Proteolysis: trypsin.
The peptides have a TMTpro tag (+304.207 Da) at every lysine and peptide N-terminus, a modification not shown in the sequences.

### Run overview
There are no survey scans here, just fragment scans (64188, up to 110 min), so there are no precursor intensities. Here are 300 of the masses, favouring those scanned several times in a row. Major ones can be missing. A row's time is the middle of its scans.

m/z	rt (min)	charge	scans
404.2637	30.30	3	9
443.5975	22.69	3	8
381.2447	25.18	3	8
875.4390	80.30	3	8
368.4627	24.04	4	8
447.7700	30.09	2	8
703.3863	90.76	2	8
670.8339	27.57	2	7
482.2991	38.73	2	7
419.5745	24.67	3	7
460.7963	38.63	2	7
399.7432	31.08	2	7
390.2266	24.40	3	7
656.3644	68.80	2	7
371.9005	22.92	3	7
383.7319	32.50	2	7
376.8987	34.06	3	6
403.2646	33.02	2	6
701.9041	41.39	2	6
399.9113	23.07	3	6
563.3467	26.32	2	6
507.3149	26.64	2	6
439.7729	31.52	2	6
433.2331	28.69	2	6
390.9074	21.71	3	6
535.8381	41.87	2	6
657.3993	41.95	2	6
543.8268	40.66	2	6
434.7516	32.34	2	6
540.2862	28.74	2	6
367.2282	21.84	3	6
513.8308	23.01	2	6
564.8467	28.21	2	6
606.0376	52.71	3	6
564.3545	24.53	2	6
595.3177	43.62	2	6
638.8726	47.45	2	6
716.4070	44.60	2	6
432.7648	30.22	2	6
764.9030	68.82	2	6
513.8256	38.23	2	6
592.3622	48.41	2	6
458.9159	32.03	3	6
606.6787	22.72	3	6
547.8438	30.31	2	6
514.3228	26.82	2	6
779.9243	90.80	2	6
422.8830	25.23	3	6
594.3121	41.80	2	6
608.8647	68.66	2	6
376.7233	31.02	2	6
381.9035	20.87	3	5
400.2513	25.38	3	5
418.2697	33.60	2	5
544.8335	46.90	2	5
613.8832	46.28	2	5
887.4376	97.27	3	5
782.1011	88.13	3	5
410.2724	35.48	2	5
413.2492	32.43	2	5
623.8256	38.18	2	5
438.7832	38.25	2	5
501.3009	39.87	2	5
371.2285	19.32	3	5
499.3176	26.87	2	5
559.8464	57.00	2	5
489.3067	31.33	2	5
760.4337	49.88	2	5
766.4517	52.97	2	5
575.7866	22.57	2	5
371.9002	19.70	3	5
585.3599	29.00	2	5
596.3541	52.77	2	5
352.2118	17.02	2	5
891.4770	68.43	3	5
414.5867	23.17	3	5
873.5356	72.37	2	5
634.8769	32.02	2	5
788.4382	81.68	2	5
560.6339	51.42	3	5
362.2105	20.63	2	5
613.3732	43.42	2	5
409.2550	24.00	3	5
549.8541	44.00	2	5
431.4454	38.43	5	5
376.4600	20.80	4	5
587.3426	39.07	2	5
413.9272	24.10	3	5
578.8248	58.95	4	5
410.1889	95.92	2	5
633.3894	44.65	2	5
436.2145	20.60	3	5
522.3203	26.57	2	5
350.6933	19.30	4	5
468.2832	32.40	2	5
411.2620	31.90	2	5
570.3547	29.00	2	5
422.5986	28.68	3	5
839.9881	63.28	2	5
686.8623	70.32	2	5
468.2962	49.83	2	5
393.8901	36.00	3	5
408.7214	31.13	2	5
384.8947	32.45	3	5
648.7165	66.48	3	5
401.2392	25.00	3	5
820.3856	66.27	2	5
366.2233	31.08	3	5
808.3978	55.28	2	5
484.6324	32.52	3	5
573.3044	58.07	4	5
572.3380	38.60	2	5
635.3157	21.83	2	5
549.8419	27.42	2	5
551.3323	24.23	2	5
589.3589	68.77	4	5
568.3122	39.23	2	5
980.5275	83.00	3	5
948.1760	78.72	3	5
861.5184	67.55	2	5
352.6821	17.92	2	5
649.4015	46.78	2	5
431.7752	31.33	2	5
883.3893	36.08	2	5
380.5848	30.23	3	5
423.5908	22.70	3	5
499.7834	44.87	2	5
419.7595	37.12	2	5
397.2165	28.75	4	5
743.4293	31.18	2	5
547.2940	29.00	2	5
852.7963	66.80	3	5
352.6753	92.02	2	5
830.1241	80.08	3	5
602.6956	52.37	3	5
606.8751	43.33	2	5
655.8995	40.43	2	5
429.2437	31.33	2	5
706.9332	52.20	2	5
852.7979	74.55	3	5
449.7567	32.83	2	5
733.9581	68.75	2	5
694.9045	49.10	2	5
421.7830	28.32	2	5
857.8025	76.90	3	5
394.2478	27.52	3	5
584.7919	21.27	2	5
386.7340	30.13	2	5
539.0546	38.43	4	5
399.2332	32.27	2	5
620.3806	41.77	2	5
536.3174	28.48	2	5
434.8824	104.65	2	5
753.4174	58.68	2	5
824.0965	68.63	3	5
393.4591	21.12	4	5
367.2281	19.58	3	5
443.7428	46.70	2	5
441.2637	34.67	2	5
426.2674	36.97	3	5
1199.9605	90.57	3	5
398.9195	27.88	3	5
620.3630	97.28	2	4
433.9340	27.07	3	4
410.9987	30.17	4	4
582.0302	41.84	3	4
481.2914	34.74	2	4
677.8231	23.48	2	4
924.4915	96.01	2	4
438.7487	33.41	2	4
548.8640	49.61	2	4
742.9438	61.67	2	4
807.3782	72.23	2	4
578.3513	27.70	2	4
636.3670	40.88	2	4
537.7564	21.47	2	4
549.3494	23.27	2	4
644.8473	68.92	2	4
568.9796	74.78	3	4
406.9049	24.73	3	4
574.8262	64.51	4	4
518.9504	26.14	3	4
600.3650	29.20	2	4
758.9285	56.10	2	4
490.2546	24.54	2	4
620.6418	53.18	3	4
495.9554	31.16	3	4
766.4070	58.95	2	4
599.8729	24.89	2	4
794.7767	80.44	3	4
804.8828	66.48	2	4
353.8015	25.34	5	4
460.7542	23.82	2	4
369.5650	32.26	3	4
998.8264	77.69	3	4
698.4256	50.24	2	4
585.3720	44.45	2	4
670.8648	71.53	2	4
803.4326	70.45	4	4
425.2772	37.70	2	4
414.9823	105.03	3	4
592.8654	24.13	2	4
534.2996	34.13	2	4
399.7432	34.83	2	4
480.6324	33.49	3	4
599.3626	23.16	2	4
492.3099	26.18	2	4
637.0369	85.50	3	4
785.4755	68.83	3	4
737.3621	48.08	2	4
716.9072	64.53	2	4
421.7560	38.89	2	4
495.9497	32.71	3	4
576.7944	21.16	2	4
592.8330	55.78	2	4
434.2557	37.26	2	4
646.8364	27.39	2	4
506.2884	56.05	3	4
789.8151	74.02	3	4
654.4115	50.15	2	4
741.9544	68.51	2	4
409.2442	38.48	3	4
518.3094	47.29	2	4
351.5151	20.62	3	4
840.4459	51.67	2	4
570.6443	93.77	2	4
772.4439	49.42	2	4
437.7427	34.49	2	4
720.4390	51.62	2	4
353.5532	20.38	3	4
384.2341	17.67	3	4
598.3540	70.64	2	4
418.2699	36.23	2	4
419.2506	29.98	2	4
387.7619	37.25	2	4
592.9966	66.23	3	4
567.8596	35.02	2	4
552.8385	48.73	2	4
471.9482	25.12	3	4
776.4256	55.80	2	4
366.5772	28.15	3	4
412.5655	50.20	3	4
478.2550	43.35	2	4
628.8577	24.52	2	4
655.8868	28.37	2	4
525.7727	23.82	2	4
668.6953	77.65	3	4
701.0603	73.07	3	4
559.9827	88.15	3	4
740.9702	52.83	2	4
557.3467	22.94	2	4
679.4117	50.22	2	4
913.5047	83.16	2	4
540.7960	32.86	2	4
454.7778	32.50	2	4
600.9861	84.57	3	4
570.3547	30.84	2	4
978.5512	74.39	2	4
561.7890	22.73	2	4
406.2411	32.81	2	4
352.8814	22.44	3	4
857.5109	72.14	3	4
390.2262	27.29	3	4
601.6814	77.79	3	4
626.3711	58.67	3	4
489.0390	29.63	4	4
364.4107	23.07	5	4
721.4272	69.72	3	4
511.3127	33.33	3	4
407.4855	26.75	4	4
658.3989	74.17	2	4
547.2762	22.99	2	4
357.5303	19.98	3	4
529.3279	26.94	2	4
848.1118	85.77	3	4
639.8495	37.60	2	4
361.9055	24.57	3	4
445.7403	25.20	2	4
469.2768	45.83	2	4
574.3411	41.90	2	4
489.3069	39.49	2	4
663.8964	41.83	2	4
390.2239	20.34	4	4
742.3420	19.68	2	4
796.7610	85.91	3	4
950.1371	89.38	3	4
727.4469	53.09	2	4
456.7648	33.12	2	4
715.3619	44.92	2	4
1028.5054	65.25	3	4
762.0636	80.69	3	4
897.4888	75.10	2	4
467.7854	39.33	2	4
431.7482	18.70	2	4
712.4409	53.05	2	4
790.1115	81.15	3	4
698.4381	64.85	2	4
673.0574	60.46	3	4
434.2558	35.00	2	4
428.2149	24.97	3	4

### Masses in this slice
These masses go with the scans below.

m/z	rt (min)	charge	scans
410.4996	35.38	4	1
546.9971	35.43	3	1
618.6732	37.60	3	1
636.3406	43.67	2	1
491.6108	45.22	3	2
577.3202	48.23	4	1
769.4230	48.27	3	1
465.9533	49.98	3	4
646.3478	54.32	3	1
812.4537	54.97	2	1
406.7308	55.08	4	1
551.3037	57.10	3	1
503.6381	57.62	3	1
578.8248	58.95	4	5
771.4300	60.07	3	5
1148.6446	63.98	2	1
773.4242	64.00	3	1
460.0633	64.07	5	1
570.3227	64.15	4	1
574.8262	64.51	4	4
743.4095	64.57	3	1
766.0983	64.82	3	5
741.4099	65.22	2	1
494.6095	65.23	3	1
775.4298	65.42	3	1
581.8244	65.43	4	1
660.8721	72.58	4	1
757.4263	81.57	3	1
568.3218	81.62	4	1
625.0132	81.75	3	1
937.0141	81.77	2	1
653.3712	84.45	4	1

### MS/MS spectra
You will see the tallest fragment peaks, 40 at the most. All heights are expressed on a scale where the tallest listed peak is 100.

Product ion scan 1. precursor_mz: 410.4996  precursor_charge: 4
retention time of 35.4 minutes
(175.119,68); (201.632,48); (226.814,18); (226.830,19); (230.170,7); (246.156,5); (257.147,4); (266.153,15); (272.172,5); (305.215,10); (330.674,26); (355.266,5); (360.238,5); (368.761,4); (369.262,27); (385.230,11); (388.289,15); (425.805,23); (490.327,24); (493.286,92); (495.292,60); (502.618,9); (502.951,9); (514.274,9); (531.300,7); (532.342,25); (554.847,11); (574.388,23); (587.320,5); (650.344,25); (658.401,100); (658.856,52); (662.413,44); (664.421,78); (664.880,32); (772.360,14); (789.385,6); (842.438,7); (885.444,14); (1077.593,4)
Best hit: KLEEEARR 99%
Annotated peaks: y1 (175.119) | y3++ (201.632) | y4-H2O++ (257.147) | y4++ (266.153) | intact tag (305.215) | y5++ (330.674) | b1++ (369.262) | y3-NH3 (385.230) | b2++ (425.805) | b3++ (490.327) | y4-NH3 (514.274) | y4 (531.300) | b4++ (554.847) | y6-NH3 (772.360) | y6 (789.385) | y7-NH3 (885.444)

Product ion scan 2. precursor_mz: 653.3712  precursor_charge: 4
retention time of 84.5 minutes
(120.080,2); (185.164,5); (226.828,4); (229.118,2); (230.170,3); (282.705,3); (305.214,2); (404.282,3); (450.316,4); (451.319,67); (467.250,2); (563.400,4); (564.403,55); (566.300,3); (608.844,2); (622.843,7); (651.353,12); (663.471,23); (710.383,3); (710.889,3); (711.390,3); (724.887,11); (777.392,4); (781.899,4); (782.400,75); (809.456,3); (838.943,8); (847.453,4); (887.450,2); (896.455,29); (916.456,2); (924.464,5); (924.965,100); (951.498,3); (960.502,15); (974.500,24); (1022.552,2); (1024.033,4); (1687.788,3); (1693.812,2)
Best hit: VEEDRPTLGFDIDGVVIK 99%
Annotated peaks: imm(F) (120.080) | int. DI (229.118) | y2++ (282.705) | intact tag (305.214) | b1 (404.282) | y1 (451.319) | b5++ (467.250) | y2 (564.403) | b7++ (566.300) | b8++ (622.843) | b9++ (651.353) | y3 (663.471) | b10++ (724.887) | b4 (777.392) | b11++ (782.400) | b12++ (838.943) | b13-H2O++ (887.450) | b13++ (896.455) | b14++ (924.965) | b15++ (974.500) | b16++ (1024.033)

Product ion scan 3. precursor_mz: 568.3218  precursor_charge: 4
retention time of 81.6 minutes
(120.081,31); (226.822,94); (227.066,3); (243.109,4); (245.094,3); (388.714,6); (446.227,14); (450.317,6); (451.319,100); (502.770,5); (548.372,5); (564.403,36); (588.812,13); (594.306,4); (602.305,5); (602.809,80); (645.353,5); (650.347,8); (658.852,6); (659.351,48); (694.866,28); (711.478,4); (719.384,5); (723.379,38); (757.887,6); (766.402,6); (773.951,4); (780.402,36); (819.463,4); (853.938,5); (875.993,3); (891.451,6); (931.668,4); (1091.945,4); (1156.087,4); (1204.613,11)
Best hit: ERADDIEALAGNFIK 99%
Annotated peaks: imm(F) (120.081) | int. AGN (243.109) | b4++ (388.714) | b5++ (446.227) | y1 (451.319) | b6++ (502.770) | y2 (564.403) | b8++ (602.809) | b9-H2O++ (650.347) | b9++ (659.351) | b10++ (694.866) | y3 (711.478) | b11++ (723.379) | b12++ (780.402) | b13++ (853.938) | b5 (891.451) | b8 (1204.613)

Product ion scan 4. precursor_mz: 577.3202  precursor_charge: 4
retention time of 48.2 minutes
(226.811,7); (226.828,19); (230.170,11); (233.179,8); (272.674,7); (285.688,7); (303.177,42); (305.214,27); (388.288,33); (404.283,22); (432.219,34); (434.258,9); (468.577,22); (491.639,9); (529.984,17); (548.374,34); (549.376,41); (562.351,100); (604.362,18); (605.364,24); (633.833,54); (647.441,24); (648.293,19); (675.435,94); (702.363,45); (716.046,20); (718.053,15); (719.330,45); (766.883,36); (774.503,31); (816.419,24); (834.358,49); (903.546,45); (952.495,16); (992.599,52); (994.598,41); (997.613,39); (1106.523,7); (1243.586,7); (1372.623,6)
Best hit: VTGIVEHKDATDEQR 99%
Annotated peaks: y2 (303.177) | intact tag (305.214) | b1 (404.283) | y3 (432.219) | y9+++ (468.577) | b8+++ (491.639) | b9+++ (529.984) | b3 (562.351) | y8++ (633.833) | a4 (647.441) | y5 (648.293) | b4 (675.435) | y9++ (702.363) | y6 (719.330) | y10++ (766.883) | b5 (774.503) | y11++ (816.419) | y7 (834.358) | b6 (903.546)

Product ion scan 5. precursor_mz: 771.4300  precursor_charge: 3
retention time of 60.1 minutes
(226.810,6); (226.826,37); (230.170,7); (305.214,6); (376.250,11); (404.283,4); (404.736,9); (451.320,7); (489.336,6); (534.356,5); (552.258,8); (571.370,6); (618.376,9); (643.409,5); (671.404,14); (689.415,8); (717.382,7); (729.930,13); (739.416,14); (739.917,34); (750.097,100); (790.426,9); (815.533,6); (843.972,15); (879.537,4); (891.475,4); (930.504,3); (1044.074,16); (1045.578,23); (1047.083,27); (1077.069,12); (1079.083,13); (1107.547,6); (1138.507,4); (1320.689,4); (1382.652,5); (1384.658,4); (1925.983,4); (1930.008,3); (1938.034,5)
Best hit: ALEGDTSEIGRPAIM[Oxidation]K 90%
Annotated peaks: intact tag (305.214) | b1 (376.250) | y1 (451.320) | b2 (489.336) | y2-CH4SO (534.356) | b3 (618.376) | b11++ (717.382) | precursor-CH4SO+++ (750.097) | b5 (790.426) | y5-CH4SO (815.533) | y5 (879.537) | b6 (891.475) | b8 (1107.547)

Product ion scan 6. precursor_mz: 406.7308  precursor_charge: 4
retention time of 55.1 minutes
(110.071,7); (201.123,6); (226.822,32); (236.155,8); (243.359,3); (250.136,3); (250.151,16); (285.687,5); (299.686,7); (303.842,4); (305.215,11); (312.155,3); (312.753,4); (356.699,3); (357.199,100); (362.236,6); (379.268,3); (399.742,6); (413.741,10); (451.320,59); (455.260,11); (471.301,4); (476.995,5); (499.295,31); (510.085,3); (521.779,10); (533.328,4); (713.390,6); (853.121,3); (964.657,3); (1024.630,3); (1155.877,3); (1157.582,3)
Best hit: GHVDLTDMK 99%
Annotated peaks: imm(H) (110.071) | b2++ (250.151) | b3++ (299.686) | intact tag (305.215) | b4++ (357.199) | b1 (362.236) | b5++ (413.741) | y1 (451.320) | b6-H2O++ (455.260) | a2 (471.301) | b2 (499.295) | b7++ (521.779) | b4 (713.390)

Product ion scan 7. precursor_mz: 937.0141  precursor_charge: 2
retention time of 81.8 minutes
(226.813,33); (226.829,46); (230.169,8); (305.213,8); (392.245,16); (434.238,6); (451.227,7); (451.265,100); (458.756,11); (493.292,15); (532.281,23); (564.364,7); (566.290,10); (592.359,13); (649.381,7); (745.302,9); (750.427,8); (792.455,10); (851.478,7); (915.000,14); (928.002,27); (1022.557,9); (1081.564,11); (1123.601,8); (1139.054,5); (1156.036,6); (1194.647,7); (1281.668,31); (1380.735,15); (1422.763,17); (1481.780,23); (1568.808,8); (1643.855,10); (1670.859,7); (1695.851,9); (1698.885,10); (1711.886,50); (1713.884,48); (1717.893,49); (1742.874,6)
Best hit: STVGTTTEIIDYLR 99%
Annotated peaks: intact tag (305.213) | b1 (392.245) | y3-NH3 (434.238) | y3 (451.265) | b2 (493.292) | a3 (564.364) | y4 (566.290) | b3 (592.359) | b4 (649.381) | b5 (750.427) | y6 (792.455) | b6 (851.478) | precursor-H2O++ (928.002) | y8 (1022.557) | b8 (1081.564) | y9 (1123.601) | b9 (1194.647) | y11 (1281.668) | y12 (1380.735) | b11 (1422.763) | y13 (1481.780) | b13 (1698.885)

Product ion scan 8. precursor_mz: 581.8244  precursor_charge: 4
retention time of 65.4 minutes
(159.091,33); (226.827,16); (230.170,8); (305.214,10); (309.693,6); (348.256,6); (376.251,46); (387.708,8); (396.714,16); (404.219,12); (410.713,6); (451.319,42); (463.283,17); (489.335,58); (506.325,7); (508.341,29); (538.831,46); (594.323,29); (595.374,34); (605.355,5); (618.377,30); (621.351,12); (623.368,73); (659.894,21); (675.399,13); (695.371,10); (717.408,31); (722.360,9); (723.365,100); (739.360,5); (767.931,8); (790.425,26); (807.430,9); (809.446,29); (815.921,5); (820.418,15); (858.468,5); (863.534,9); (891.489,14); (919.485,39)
Relative to scan 5, this peptide measures about 12.00 Da heavier. Shared peaks include scan 5's b1, b2, b3, b5 and y1.
Best hit: ALEGDTS[Formyl]EIGRPAIMK 85%
Annotated peaks: intact tag (305.214) | a1 (348.256) | b1 (376.251) | y1 (451.319) | b2 (489.335) | y7++ (538.831) | y8++ (595.374) | b3 (618.377) | y9++ (659.894) | b4 (675.399) | y10++ (717.408) | y11++ (767.931) | b5 (790.425) | y5 (863.534)

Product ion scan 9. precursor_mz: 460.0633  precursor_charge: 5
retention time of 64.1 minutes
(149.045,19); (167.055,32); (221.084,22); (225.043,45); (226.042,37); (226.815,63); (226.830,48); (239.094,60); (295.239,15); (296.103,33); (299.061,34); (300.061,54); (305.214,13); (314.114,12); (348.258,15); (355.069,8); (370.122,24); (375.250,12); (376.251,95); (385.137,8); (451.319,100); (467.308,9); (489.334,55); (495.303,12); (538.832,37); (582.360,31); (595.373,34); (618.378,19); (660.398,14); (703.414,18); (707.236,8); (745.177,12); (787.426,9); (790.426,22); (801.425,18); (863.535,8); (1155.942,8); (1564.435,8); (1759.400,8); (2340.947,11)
Against scan 5, this peptide measures about 15.99 Da lighter. Recurring here: scan 5's b1, b2, b3, b5 and y1. Shifted by that mass: that scan's y5 to 863.535.
Best hit: ALEGDTSEIGRPAIMK 99%
Annotated peaks: intact tag (305.214) | a1 (348.258) | b1 (376.251) | y1 (451.319) | b2 (489.334) | y7++ (538.832) | y2 (582.360) | y8++ (595.373) | b3 (618.378) | y10++ (703.414) | b5 (790.426) | b13++ (801.425) | y5 (863.535)

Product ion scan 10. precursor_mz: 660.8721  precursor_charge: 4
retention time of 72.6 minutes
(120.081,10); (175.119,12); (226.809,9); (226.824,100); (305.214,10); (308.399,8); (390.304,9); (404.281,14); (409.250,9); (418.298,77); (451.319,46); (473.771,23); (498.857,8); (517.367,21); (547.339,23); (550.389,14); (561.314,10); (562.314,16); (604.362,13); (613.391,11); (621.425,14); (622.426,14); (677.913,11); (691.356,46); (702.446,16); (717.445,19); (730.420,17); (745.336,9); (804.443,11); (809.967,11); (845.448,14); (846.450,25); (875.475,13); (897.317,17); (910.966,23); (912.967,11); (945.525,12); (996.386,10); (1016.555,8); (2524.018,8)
Best hit: EGAELAFTYQ[Deamidated]NDKLK 95%
Annotated peaks: imm(F) (120.081) | intact tag (305.214) | y1 (451.319) | y3++ (498.857) | b3 (562.314) | y5++ (613.391) | y6++ (677.913) | b4 (691.356) | b5 (804.443) | y8++ (809.967) | b6 (875.475)

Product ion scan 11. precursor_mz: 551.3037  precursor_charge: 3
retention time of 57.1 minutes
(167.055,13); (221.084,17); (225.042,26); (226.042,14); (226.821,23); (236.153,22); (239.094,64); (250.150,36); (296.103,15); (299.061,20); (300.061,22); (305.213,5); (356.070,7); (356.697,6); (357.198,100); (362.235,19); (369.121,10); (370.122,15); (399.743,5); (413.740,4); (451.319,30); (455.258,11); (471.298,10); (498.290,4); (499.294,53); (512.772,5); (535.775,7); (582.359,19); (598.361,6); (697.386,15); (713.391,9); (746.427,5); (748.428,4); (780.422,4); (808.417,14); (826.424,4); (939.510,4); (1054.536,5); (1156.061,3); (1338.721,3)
Compared with scan 6, the neutral mass is about 28.00 Da heavier. Recurring here: that scan's b1, b2, b2++, b4, b4++, b5++ and y1. Shifted by that mass, divided by the ion's charge: that scan's b7++ to 535.775.
Best hit: GHVDLT[Formyl]DMK 90%
Annotated peaks: b2++ (250.150) | intact tag (305.213) | b4++ (357.198) | b1 (362.235) | b5++ (413.740) | y1 (451.319) | a2 (471.298) | b2 (499.294) | b7++ (535.775) | y2 (582.359) | b3 (598.361) | y3 (697.386) | b4 (713.391) | y4-H2O (808.417) | y4 (826.424) | y5 (939.510) | y6 (1054.536)

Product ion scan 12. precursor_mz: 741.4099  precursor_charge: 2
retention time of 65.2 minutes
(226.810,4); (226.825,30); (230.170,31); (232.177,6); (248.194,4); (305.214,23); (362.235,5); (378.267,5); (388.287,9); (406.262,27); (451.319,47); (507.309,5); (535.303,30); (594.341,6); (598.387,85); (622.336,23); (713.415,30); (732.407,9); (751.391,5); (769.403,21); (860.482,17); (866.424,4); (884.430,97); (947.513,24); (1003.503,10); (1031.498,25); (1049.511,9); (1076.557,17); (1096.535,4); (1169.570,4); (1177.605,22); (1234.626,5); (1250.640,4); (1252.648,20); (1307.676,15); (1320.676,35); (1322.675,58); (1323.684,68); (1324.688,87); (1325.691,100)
Best hit: TESFDFK 99%
Annotated peaks: intact tag (305.214) | a1 (378.267) | b1 (406.262) | y1 (451.319) | a2 (507.309) | b2 (535.303) | a3 (594.341) | y2 (598.387) | b3 (622.336) | y3 (713.415) | precursor-H2O++ (732.407) | b4-H2O (751.391) | b4 (769.403) | y4 (860.482) | b5-H2O (866.424) | b5 (884.430) | y5 (947.513) | a6 (1003.503) | b6 (1031.498) | y6 (1076.557)

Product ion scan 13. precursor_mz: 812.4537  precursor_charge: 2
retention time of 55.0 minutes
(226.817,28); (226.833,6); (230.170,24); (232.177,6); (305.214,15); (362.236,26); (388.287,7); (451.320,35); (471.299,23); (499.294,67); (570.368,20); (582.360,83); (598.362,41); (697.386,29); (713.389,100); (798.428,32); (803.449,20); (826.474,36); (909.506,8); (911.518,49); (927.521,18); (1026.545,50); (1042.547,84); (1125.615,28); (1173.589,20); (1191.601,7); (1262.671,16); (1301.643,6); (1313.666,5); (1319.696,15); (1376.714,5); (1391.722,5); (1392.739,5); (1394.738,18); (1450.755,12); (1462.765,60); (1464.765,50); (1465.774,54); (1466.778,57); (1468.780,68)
The same neutral mass as scan 6, in a different charge state and at about the same time. Recurring here: that scan's b1, b2, b4 and y1.
Best hit: GHVDLTDMK 99%
Annotated peaks: intact tag (305.214) | b1 (362.236) | y1 (451.320) | a2 (471.299) | b2 (499.294) | a3 (570.368) | y2 (582.360) | b3 (598.362) | y3 (697.386) | b4 (713.389) | y4 (798.428) | precursor-H2O++ (803.449) | b5 (826.474) | b6-H2O (909.506) | y5 (911.518) | b6 (927.521) | y6 (1026.545) | b7 (1042.547) | y7 (1125.615) | b8 (1173.589) | y8 (1262.671)

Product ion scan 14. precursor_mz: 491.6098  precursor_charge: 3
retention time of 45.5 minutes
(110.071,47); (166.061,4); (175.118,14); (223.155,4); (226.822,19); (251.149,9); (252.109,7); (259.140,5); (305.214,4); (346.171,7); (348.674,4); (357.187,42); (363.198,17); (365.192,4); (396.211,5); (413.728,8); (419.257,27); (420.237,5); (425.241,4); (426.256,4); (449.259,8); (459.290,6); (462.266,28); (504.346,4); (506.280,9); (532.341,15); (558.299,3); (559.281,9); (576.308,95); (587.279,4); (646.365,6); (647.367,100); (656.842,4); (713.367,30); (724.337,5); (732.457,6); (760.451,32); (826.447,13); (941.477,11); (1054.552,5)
Best hit: NLDLHNVSTR 99%
Annotated peaks: imm(H) (110.071) | y1 (175.118) | int. LH-CO (223.155) | int. LH (251.149) | int. HN (252.109) | y2-NH3 (259.140) | intact tag (305.214) | y3-NH3 (346.171) | y6-NH3++ (348.674) | y6++ (357.187) | y3 (363.198) | int. LHN (365.192) | y7++ (413.728) | b1 (419.257) | b5++ (449.259) | y4 (462.266) | a2 (504.346) | b6++ (506.280) | b2 (532.341) | y5-H2O (558.299) | y5-NH3 (559.281) | y5 (576.308) | b3 (647.367) | y6 (713.367) | a4 (732.457) | b4 (760.451) | y7 (826.447) | y8 (941.477) | y9 (1054.552)

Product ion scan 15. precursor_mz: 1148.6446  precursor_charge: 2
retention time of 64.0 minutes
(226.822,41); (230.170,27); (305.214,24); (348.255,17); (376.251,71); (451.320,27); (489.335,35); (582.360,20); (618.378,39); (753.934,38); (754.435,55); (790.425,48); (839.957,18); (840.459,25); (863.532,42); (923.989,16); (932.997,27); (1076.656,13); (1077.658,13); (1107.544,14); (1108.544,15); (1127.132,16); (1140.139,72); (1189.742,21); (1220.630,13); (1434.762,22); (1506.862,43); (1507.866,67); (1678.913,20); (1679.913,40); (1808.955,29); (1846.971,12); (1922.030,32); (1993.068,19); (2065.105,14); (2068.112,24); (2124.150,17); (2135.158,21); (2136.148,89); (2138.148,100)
The same neutral mass as scan 9, at another charge and at about the same time. The peaks in common include that scan's b1, b2, b3, b5, y1, y2 and y5.
Best hit: ALEGDTSEIGRPAIMK 99%
Annotated peaks: intact tag (305.214) | a1 (348.255) | b1 (376.251) | y1 (451.320) | b2 (489.335) | y2 (582.360) | b3 (618.378) | y11++ (753.934) | y11++ isotope (754.435) | b5 (790.425) | y13++ (839.957) | y13++ isotope (840.459) | y5 (863.532) | y7 (1076.656) | y7 isotope (1077.658) | b8 (1107.544) | b8 isotope (1108.544) | precursor-NH3++ (1140.139) | y8 (1189.742) | b9 (1220.630) | y11 (1506.862) | y11 isotope (1507.866) | y13 (1678.913) | y13 isotope (1679.913)

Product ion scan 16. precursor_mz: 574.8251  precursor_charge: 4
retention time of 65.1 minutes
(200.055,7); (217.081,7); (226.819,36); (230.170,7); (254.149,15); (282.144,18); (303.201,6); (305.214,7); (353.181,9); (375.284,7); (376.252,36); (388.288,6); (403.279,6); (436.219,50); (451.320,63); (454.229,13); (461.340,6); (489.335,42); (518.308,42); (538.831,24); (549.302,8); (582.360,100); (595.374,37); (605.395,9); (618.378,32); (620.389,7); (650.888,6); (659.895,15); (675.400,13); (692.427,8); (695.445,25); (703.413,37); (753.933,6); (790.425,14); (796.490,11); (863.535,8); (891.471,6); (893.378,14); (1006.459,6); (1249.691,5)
The same neutral mass as scan 15, at another charge. Shared peaks include that scan's b1, b2, b3, b5, y1, y2, y5 and y11++.
Best hit: ALEGDTSEIGRPAIMK 99%
Annotated peaks: int. DT (217.081) | intact tag (305.214) | b1 (376.252) | y1 (451.320) | a2 (461.340) | b2 (489.335) | y7++ (538.831) | y2 (582.360) | y8++ (595.374) | b3 (618.378) | y9-H2O++ (650.888) | y9++ (659.895) | b4 (675.400) | y3 (695.445) | y10++ (703.413) | y11++ (753.933) | b5 (790.425) | y5 (863.535) | b6 (891.471)

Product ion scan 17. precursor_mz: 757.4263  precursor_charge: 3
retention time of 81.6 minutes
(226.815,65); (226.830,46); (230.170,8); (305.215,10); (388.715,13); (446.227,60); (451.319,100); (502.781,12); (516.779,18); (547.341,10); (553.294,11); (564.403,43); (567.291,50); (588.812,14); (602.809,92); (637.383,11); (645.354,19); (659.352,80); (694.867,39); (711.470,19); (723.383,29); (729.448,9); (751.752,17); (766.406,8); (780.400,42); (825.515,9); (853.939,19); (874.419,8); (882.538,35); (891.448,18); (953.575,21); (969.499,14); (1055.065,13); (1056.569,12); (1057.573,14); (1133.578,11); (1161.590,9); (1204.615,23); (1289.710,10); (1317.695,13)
Same neutral mass as scan 3, in a different charge state and at about the same time. The peaks in common include scan 3's b9++, b10++, b11++, b12++, b13++, y1, y2 and y3.
Best hit: ERADDIEALAGNFIK 99%
Annotated peaks: intact tag (305.215) | b4++ (388.715) | b5++ (446.227) | y1 (451.319) | y2 (564.403) | b7++ (567.291) | b8++ (602.809) | b9++ (659.352) | b10++ (694.867) | y3 (711.470) | b11++ (723.383) | precursor-NH3+++ (751.752) | b12++ (780.400) | y4 (825.515) | b13++ (853.939) | b5-NH3 (874.419) | y5 (882.538) | b5 (891.448) | y6 (953.575) | b7 (1133.578) | b8 (1204.615) | b9 (1317.695)

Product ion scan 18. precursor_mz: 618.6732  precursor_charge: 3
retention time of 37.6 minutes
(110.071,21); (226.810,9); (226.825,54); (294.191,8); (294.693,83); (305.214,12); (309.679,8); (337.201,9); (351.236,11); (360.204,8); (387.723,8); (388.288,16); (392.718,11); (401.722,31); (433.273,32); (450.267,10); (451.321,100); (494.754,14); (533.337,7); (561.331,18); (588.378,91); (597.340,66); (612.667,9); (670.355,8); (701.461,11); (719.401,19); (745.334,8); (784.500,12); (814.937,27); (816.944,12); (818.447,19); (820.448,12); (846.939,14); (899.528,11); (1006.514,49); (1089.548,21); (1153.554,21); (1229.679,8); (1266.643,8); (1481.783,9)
Best hit: QQGTTADM[Oxidation]IHK 99%
Annotated peaks: imm(H) (110.071) | y2++ (294.693) | intact tag (305.214) | y3++ (351.236) | b1 (433.273) | y1 (451.321) | a2 (533.337) | b2 (561.331) | y2 (588.378) | precursor-CH4SO+++ (597.340) | precursor-H2O+++ (612.667) | y3 (701.461) | b4 (719.401) | y4-CH4SO (784.500) | b5 (820.448) | y5-CH4SO (899.528) | b7 (1006.514) | b8-CH4SO (1089.548) | b8 (1153.554) | y9-CH4SO (1229.679) | b9 (1266.643)

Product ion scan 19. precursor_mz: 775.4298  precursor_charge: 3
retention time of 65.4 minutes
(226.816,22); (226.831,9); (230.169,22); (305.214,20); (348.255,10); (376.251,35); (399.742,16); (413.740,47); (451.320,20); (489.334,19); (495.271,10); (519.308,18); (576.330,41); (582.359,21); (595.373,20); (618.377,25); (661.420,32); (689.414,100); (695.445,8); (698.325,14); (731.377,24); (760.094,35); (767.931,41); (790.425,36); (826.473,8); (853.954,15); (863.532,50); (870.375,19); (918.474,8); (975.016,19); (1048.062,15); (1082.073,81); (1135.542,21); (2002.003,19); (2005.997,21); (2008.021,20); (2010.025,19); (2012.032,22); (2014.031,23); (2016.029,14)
Same neutral mass as scan 8, at another charge and at about the same time. Shared peaks include that scan's b1, b2, b3, b5, y1, y5, y8++ and y11++.
Best hit: ALEGDTS[Formyl]EIGRPAIMK 50%; ALEGDT[Formyl]SEIGRPAIMK 35%
These differ only in where the modification sits.
Annotated peaks (best match): intact tag (305.214) | a1 (348.255) | b1 (376.251) | y1 (451.320) | b2 (489.334) | y2 (582.359) | y8++ (595.373) | b3 (618.377) | y3 (695.445) | b11++ (731.377) | y11++ (767.931) | b5 (790.425) | y13++ (853.954) | y5 (863.532) | y14++ (918.474) | y15++ (975.016) | b8 (1135.542)

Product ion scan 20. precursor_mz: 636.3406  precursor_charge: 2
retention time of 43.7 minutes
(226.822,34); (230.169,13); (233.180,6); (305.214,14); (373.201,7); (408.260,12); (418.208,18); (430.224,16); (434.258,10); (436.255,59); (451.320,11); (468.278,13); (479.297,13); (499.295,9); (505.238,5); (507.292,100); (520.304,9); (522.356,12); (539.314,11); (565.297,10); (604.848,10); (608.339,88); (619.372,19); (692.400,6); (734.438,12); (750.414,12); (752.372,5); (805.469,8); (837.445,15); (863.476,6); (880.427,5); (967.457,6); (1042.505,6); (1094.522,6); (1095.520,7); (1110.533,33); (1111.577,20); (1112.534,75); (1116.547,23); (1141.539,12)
Best hit: SQVMSPYR 90%
Annotated peaks: intact tag (305.214) | y3-NH3 (418.208) | y4-NH3 (505.238) | b2 (520.304) | b3 (619.372) | b4 (750.414) | y6 (752.372) | b5 (837.445) | y7 (880.427)

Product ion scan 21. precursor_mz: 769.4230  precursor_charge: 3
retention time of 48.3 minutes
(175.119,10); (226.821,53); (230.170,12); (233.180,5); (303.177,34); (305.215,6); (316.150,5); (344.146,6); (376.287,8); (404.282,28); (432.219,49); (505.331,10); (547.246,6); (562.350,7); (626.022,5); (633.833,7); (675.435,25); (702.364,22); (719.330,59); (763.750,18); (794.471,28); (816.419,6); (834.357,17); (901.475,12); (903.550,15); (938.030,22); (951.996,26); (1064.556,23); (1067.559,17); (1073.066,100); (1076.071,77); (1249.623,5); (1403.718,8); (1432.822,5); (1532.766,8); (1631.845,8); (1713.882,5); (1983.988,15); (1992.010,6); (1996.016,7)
Same neutral mass as scan 4, at another charge and at about the same time. Shared peaks include that scan's b6, y2, y3, y6, y7, y8++, y9++ and y11++.
Best hit: VTGIVEHKDATDEQR 99%
Annotated peaks: y1 (175.119) | y2 (303.177) | intact tag (305.215) | a1 (376.287) | b1 (404.282) | y3 (432.219) | b2 (505.331) | y4 (547.246) | b3 (562.350) | y8++ (633.833) | b4 (675.435) | y9++ (702.364) | y6 (719.330) | precursor-NH3+++ (763.750) | b9++ (794.471) | y11++ (816.419) | y7 (834.357) | y13++ (901.475) | b6 (903.550) | b12++ (938.030) | y14++ (951.996) | y8-NH3 (1249.623) | y9 (1403.718) | y10 (1532.766)

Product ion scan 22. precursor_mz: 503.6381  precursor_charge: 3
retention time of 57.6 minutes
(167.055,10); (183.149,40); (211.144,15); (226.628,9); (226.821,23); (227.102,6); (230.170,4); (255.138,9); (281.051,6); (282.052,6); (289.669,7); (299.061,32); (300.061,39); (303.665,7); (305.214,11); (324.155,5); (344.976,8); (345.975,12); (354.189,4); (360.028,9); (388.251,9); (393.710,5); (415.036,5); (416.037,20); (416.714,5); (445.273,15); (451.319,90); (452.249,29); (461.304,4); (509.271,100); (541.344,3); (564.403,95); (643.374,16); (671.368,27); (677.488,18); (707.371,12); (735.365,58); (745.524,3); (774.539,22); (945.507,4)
Best hit: M[Oxidation]GPEPIIK 99%
Annotated peaks: int. PI-CO (183.149) | int. PI (211.144) | int. PE (227.102) | intact tag (305.214) | int. PEP (324.155) | b2-CH4SO (445.273) | y1 (451.319) | b1 (452.249) | b2 (509.271) | y2 (564.403) | b4-CH4SO (671.368) | y3 (677.488) | a4 (707.371) | b4 (735.365) | y4 (774.539) | b6 (945.507)

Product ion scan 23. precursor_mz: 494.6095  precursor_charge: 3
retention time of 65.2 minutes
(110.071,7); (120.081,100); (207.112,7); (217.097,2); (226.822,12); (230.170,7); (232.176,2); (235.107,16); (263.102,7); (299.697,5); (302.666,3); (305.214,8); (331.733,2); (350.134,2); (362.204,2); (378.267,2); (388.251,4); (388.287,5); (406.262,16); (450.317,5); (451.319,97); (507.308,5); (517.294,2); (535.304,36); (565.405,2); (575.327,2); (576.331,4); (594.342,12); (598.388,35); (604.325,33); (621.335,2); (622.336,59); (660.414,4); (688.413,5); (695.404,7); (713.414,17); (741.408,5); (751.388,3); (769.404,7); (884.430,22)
The same neutral mass as scan 12, at another charge and at about the same time. Shared peaks include scan 12's b1, b2, b3, b4, b5, y1, y2 and y3.
Best hit: TESFDFK 99%
Annotated peaks: imm(F) (120.081) | int. SF-CO (207.112) | int. SF-H2O (217.097) | int. SF (235.107) | int. FD (263.102) | y2++ (299.697) | intact tag (305.214) | int. SFD (350.134) | a1 (378.267) | b1 (406.262) | y1 (451.319) | a2 (507.308) | b2-H2O (517.294) | b2 (535.304) | a3 (594.342) | y2 (598.388) | b3-H2O (604.325) | b3 (622.336) | y3-H2O (695.404) | y3 (713.414) | precursor++ (741.408) | b4-H2O (751.388) | b4 (769.404) | b5 (884.430)

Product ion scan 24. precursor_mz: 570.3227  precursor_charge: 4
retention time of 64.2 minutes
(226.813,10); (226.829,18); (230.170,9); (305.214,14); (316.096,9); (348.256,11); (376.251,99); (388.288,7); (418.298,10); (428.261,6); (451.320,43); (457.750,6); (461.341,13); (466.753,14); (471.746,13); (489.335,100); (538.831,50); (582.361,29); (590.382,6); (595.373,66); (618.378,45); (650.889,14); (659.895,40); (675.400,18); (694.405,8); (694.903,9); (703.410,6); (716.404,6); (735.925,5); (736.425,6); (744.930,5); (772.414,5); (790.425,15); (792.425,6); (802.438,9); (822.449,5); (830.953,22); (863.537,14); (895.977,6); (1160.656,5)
Best hit: ALEGDTSE[Dehydrated]IGRPAIMK 30%; ALEGDT[Dehydrated]SEIGRPAIMK 30%; ALEGDTS[Dehydrated]EIGRPAIMK 25%
These differ only in where the modification sits.
Annotated peaks (best match): intact tag (305.214) | a1 (348.256) | b1 (376.251) | y1 (451.320) | a2 (461.341) | b2 (489.335) | y7++ (538.831) | y2 (582.361) | a3 (590.382) | y8++ (595.373) | b3 (618.378) | y9++ (650.889) | b4 (675.400) | y10++ (694.405) | y10++ isotope (694.903) | y11-H2O++ (735.925) | y11-H2O++ isotope (736.425) | y11++ (744.930) | b5-H2O (772.414) | b5 (790.425) | b13++ (792.425) | y12++ (802.438) | y13++ (830.953) | y5 (863.537)

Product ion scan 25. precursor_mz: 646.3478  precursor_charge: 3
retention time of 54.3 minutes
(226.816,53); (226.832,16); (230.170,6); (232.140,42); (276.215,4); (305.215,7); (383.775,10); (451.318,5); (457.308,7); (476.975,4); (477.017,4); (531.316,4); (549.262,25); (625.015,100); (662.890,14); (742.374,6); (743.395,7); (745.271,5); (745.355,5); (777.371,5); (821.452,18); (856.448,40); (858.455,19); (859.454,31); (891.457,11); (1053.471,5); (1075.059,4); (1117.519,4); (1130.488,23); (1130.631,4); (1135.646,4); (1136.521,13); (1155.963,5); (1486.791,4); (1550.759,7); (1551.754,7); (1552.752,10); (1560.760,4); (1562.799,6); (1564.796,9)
Best hit: M[Oxidation]KFELDTTDGR 90%
Annotated peaks: y2 (232.140) | intact tag (305.215) | y5 (549.262) | precursor-CH4SO+++ (625.015) | y10++ (743.395) | y7 (777.371)

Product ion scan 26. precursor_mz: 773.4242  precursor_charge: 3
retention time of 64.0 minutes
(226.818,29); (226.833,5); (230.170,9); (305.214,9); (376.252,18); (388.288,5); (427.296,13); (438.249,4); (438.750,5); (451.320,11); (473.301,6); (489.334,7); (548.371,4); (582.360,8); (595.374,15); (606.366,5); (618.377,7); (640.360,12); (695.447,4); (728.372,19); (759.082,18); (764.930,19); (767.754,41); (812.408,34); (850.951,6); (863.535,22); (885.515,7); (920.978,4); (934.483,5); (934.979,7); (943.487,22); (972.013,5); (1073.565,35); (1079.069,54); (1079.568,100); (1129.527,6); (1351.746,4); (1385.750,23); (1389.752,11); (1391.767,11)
Compared with scan 9, the neutral mass is about 21.97 Da heavier. The peaks in common include that scan's b1, b2, b3, y1, y2, y5 and y8++. Shifted by that mass: that scan's b5 to 812.408.
Best hit: ALEGDTSEIGRPAIMK, carrying a sodium ion in place of a proton (+21.982 Da) at an undetermined site 90%
Annotated peaks: intact tag (305.214) | b1 (376.252) | y1 (451.320) | b2 (489.334) | y2 (582.360) | y8++ (595.374) | b3 (618.377) | y3 (695.447) | b11++ (728.372) | precursor-NH3+++ (767.754) | b5 (812.408) | y13++ (850.951) | y5 (863.535) | b15++ (934.483) | b15++ isotope (934.979) | y15++ (972.013) | b8 (1129.527)

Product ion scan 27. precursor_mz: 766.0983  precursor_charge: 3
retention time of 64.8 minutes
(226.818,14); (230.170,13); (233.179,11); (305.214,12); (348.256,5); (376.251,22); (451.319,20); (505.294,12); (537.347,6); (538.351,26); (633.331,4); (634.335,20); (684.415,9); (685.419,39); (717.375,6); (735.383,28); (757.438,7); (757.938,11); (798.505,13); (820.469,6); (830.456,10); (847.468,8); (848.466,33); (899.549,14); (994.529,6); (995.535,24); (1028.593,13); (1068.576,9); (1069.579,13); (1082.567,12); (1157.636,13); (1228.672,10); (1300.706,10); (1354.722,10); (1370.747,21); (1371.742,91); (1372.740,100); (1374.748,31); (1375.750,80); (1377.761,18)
Compared with scan 5, this peptide measures about 16.00 Da lighter. Shared peaks include scan 5's b1, b11++ and y1.
Best hit: ALEGDTSEIGRPAIMK 60%
Annotated peaks: intact tag (305.214) | a1 (348.256) | b1 (376.251) | y1 (451.319) | b11++ (717.375)
Probable second peptide in the scan: AEETIFSK (2+), giving b2 (505.294) | y2 (538.351) | b3 (634.335) | y3 (685.419) | b4 (735.383) | y4 (798.505) | b5 (848.466) | y5 (899.549) | b6 (995.535) | y6 (1028.593) | b7 (1082.567) | y7 (1157.636)

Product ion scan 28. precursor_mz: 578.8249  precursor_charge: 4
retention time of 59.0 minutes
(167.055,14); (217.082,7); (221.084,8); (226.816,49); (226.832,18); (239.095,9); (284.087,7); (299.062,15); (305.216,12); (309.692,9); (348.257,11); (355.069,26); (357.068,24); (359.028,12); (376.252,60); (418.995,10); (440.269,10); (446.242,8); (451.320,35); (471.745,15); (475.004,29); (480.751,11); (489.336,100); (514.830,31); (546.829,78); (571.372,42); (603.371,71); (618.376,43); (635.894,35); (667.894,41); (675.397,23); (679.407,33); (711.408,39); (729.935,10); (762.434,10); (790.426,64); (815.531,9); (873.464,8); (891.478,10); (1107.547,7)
Same neutral mass as scan 5, at another charge. Recurring here: that scan's b1, b2, b3, b5, b6, b8 and y1.
Best hit: ALEGDTSEIGRPAIM[Oxidation]K 99%
Annotated peaks: int. DT (217.082) | intact tag (305.216) | a1 (348.257) | b1 (376.252) | y5++ (440.269) | y1 (451.320) | b2 (489.336) | y7-CH4SO++ (514.830) | y7++ (546.829) | y8-CH4SO++ (571.372) | y8++ (603.371) | b3 (618.376) | y9-CH4SO++ (635.894) | y9++ (667.894) | b4 (675.397) | y10-CH4SO++ (679.407) | y10++ (711.408) | a5 (762.434) | b5 (790.426) | y5-CH4SO (815.531) | b6-H2O (873.464) | b6 (891.478) | b8 (1107.547)

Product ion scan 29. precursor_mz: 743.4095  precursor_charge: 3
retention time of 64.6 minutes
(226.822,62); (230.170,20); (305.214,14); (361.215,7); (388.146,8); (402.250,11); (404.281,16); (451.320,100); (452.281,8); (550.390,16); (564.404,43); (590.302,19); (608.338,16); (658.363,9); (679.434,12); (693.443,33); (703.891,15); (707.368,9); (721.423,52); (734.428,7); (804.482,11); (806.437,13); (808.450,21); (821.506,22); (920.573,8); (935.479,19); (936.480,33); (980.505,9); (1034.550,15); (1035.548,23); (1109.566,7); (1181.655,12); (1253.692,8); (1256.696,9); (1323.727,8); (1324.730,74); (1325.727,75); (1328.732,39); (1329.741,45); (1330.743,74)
Best hit: VM[Oxidation]GLSN[Deamidated]GQAEVQELK 95%
Annotated peaks: intact tag (305.214) | int. SN[Deamidated]GQ (388.146) | y4-H2O++ (402.250) | b1 (404.281) | y1 (451.320) | y5-NH3++ (452.281) | y2 (564.404) | b3 (608.338) | y3 (693.443) | b4 (721.423) | y4-NH3 (804.482) | b5 (808.450) | y4 (821.506) | y5 (920.573) | b7 (980.505)

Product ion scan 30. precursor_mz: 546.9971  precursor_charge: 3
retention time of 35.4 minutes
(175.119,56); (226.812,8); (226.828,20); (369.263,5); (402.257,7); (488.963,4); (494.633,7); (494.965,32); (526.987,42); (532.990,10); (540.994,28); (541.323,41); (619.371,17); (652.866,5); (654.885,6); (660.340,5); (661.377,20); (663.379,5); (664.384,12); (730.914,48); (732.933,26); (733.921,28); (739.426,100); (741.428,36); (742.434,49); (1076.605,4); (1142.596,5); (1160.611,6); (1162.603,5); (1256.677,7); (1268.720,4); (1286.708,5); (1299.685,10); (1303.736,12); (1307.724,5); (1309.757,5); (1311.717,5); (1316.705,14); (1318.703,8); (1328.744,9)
Best hit: KLEEEARR 95%
Annotated peaks: y1 (175.119) | b1++ (369.263) | y3 (402.257) | precursor-H2O+++ (540.994) | precursor-NH3+++ (541.323) | b5++ (619.371) | b6++ (654.885) | y5 (660.340) | b7++ (732.933)

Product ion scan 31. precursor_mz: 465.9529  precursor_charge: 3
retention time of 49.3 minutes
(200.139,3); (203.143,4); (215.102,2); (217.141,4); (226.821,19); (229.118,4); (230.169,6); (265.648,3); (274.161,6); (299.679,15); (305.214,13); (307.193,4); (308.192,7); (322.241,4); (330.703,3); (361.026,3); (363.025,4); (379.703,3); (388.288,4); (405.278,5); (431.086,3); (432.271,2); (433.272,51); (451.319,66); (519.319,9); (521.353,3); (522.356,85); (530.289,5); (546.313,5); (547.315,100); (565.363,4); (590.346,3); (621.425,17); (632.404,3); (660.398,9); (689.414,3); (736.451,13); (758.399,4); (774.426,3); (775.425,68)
Best hit: QNLDVAK 99%
Annotated peaks: int. DV (215.102) | int. LD (229.118) | intact tag (305.214) | a1 (405.278) | b1 (433.272) | y1 (451.319) | a2 (519.319) | y2 (522.356) | b2-NH3 (530.289) | b2 (547.315) | y3 (621.425) | a3 (632.404) | b3 (660.398) | y4 (736.451) | b4-NH3 (758.399) | b4 (775.425)

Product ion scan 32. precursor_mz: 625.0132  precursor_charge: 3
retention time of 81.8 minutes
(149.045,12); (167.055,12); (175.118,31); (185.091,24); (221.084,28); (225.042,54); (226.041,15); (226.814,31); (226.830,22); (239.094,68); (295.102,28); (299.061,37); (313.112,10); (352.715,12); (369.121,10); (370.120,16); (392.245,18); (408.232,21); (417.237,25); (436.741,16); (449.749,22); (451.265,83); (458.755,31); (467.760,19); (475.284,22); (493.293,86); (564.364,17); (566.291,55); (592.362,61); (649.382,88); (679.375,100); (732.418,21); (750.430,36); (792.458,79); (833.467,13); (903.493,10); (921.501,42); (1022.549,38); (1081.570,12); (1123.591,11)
Same neutral mass as scan 7, in a different charge state and at about the same time. Recurring here: scan 7's b4, b5, b8, y3, y4, y6, y8 and y9.
Best hit: STVGTTTEIIDYLR 99%
Annotated peaks: y1 (175.118) | b1 (392.245) | y3 (451.265) | b2-H2O (475.284) | b2 (493.293) | a3 (564.364) | y4 (566.291) | b3 (592.362) | b4 (649.382) | y5 (679.375) | b5-H2O (732.418) | b5 (750.430) | y6 (792.458) | b6-H2O (833.467) | y7-H2O (903.493) | y7 (921.501) | y8 (1022.549) | b8 (1081.570) | y9 (1123.591)

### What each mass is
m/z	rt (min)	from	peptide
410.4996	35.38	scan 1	KLEEEARR
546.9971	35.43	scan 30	KLEEEARR
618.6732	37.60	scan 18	QQGTTADM[Oxidation]IHK
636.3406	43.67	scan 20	SQVMSPYR
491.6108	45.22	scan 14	NLDLHNVSTR
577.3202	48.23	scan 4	VTGIVEHKDATDEQR
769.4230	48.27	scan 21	VTGIVEHKDATDEQR
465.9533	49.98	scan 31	QNLDVAK
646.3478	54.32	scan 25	M[Oxidation]KFELDTTDGR
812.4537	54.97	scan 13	GHVDLTDMK
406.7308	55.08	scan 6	GHVDLTDMK
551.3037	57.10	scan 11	GHVDLT[Formyl]DMK
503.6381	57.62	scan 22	M[Oxidation]GPEPIIK
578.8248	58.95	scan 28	ALEGDTSEIGRPAIM[Oxidation]K
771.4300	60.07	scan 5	ALEGDTSEIGRPAIM[Oxidation]K
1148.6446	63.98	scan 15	ALEGDTSEIGRPAIMK
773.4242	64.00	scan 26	ALEGDTSEIGRPAIMK with a sodium ion in place of a proton (+21.982 Da); the site is not settled
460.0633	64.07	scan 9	ALEGDTSEIGRPAIMK
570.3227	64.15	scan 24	ALEGDTSE[Dehydrated]IGRPAIMK (site uncertain)
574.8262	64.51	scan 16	ALEGDTSEIGRPAIMK
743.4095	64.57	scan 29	VM[Oxidation]GLSN[Deamidated]GQAEVQELK
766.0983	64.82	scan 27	ALEGDTSEIGRPAIMK (uncertain)
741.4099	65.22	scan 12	TESFDFK
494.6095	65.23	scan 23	TESFDFK
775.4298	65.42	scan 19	ALEGDTS[Formyl]EIGRPAIMK (site uncertain)
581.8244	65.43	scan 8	ALEGDTS[Formyl]EIGRPAIMK
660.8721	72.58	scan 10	EGAELAFTYQ[Deamidated]NDKLK
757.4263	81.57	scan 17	ERADDIEALAGNFIK
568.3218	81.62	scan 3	ERADDIEALAGNFIK
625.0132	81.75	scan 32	STVGTTTEIIDYLR
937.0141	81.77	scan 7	STVGTTTEIIDYLR
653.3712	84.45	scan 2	VEEDRPTLGFDIDGVVIK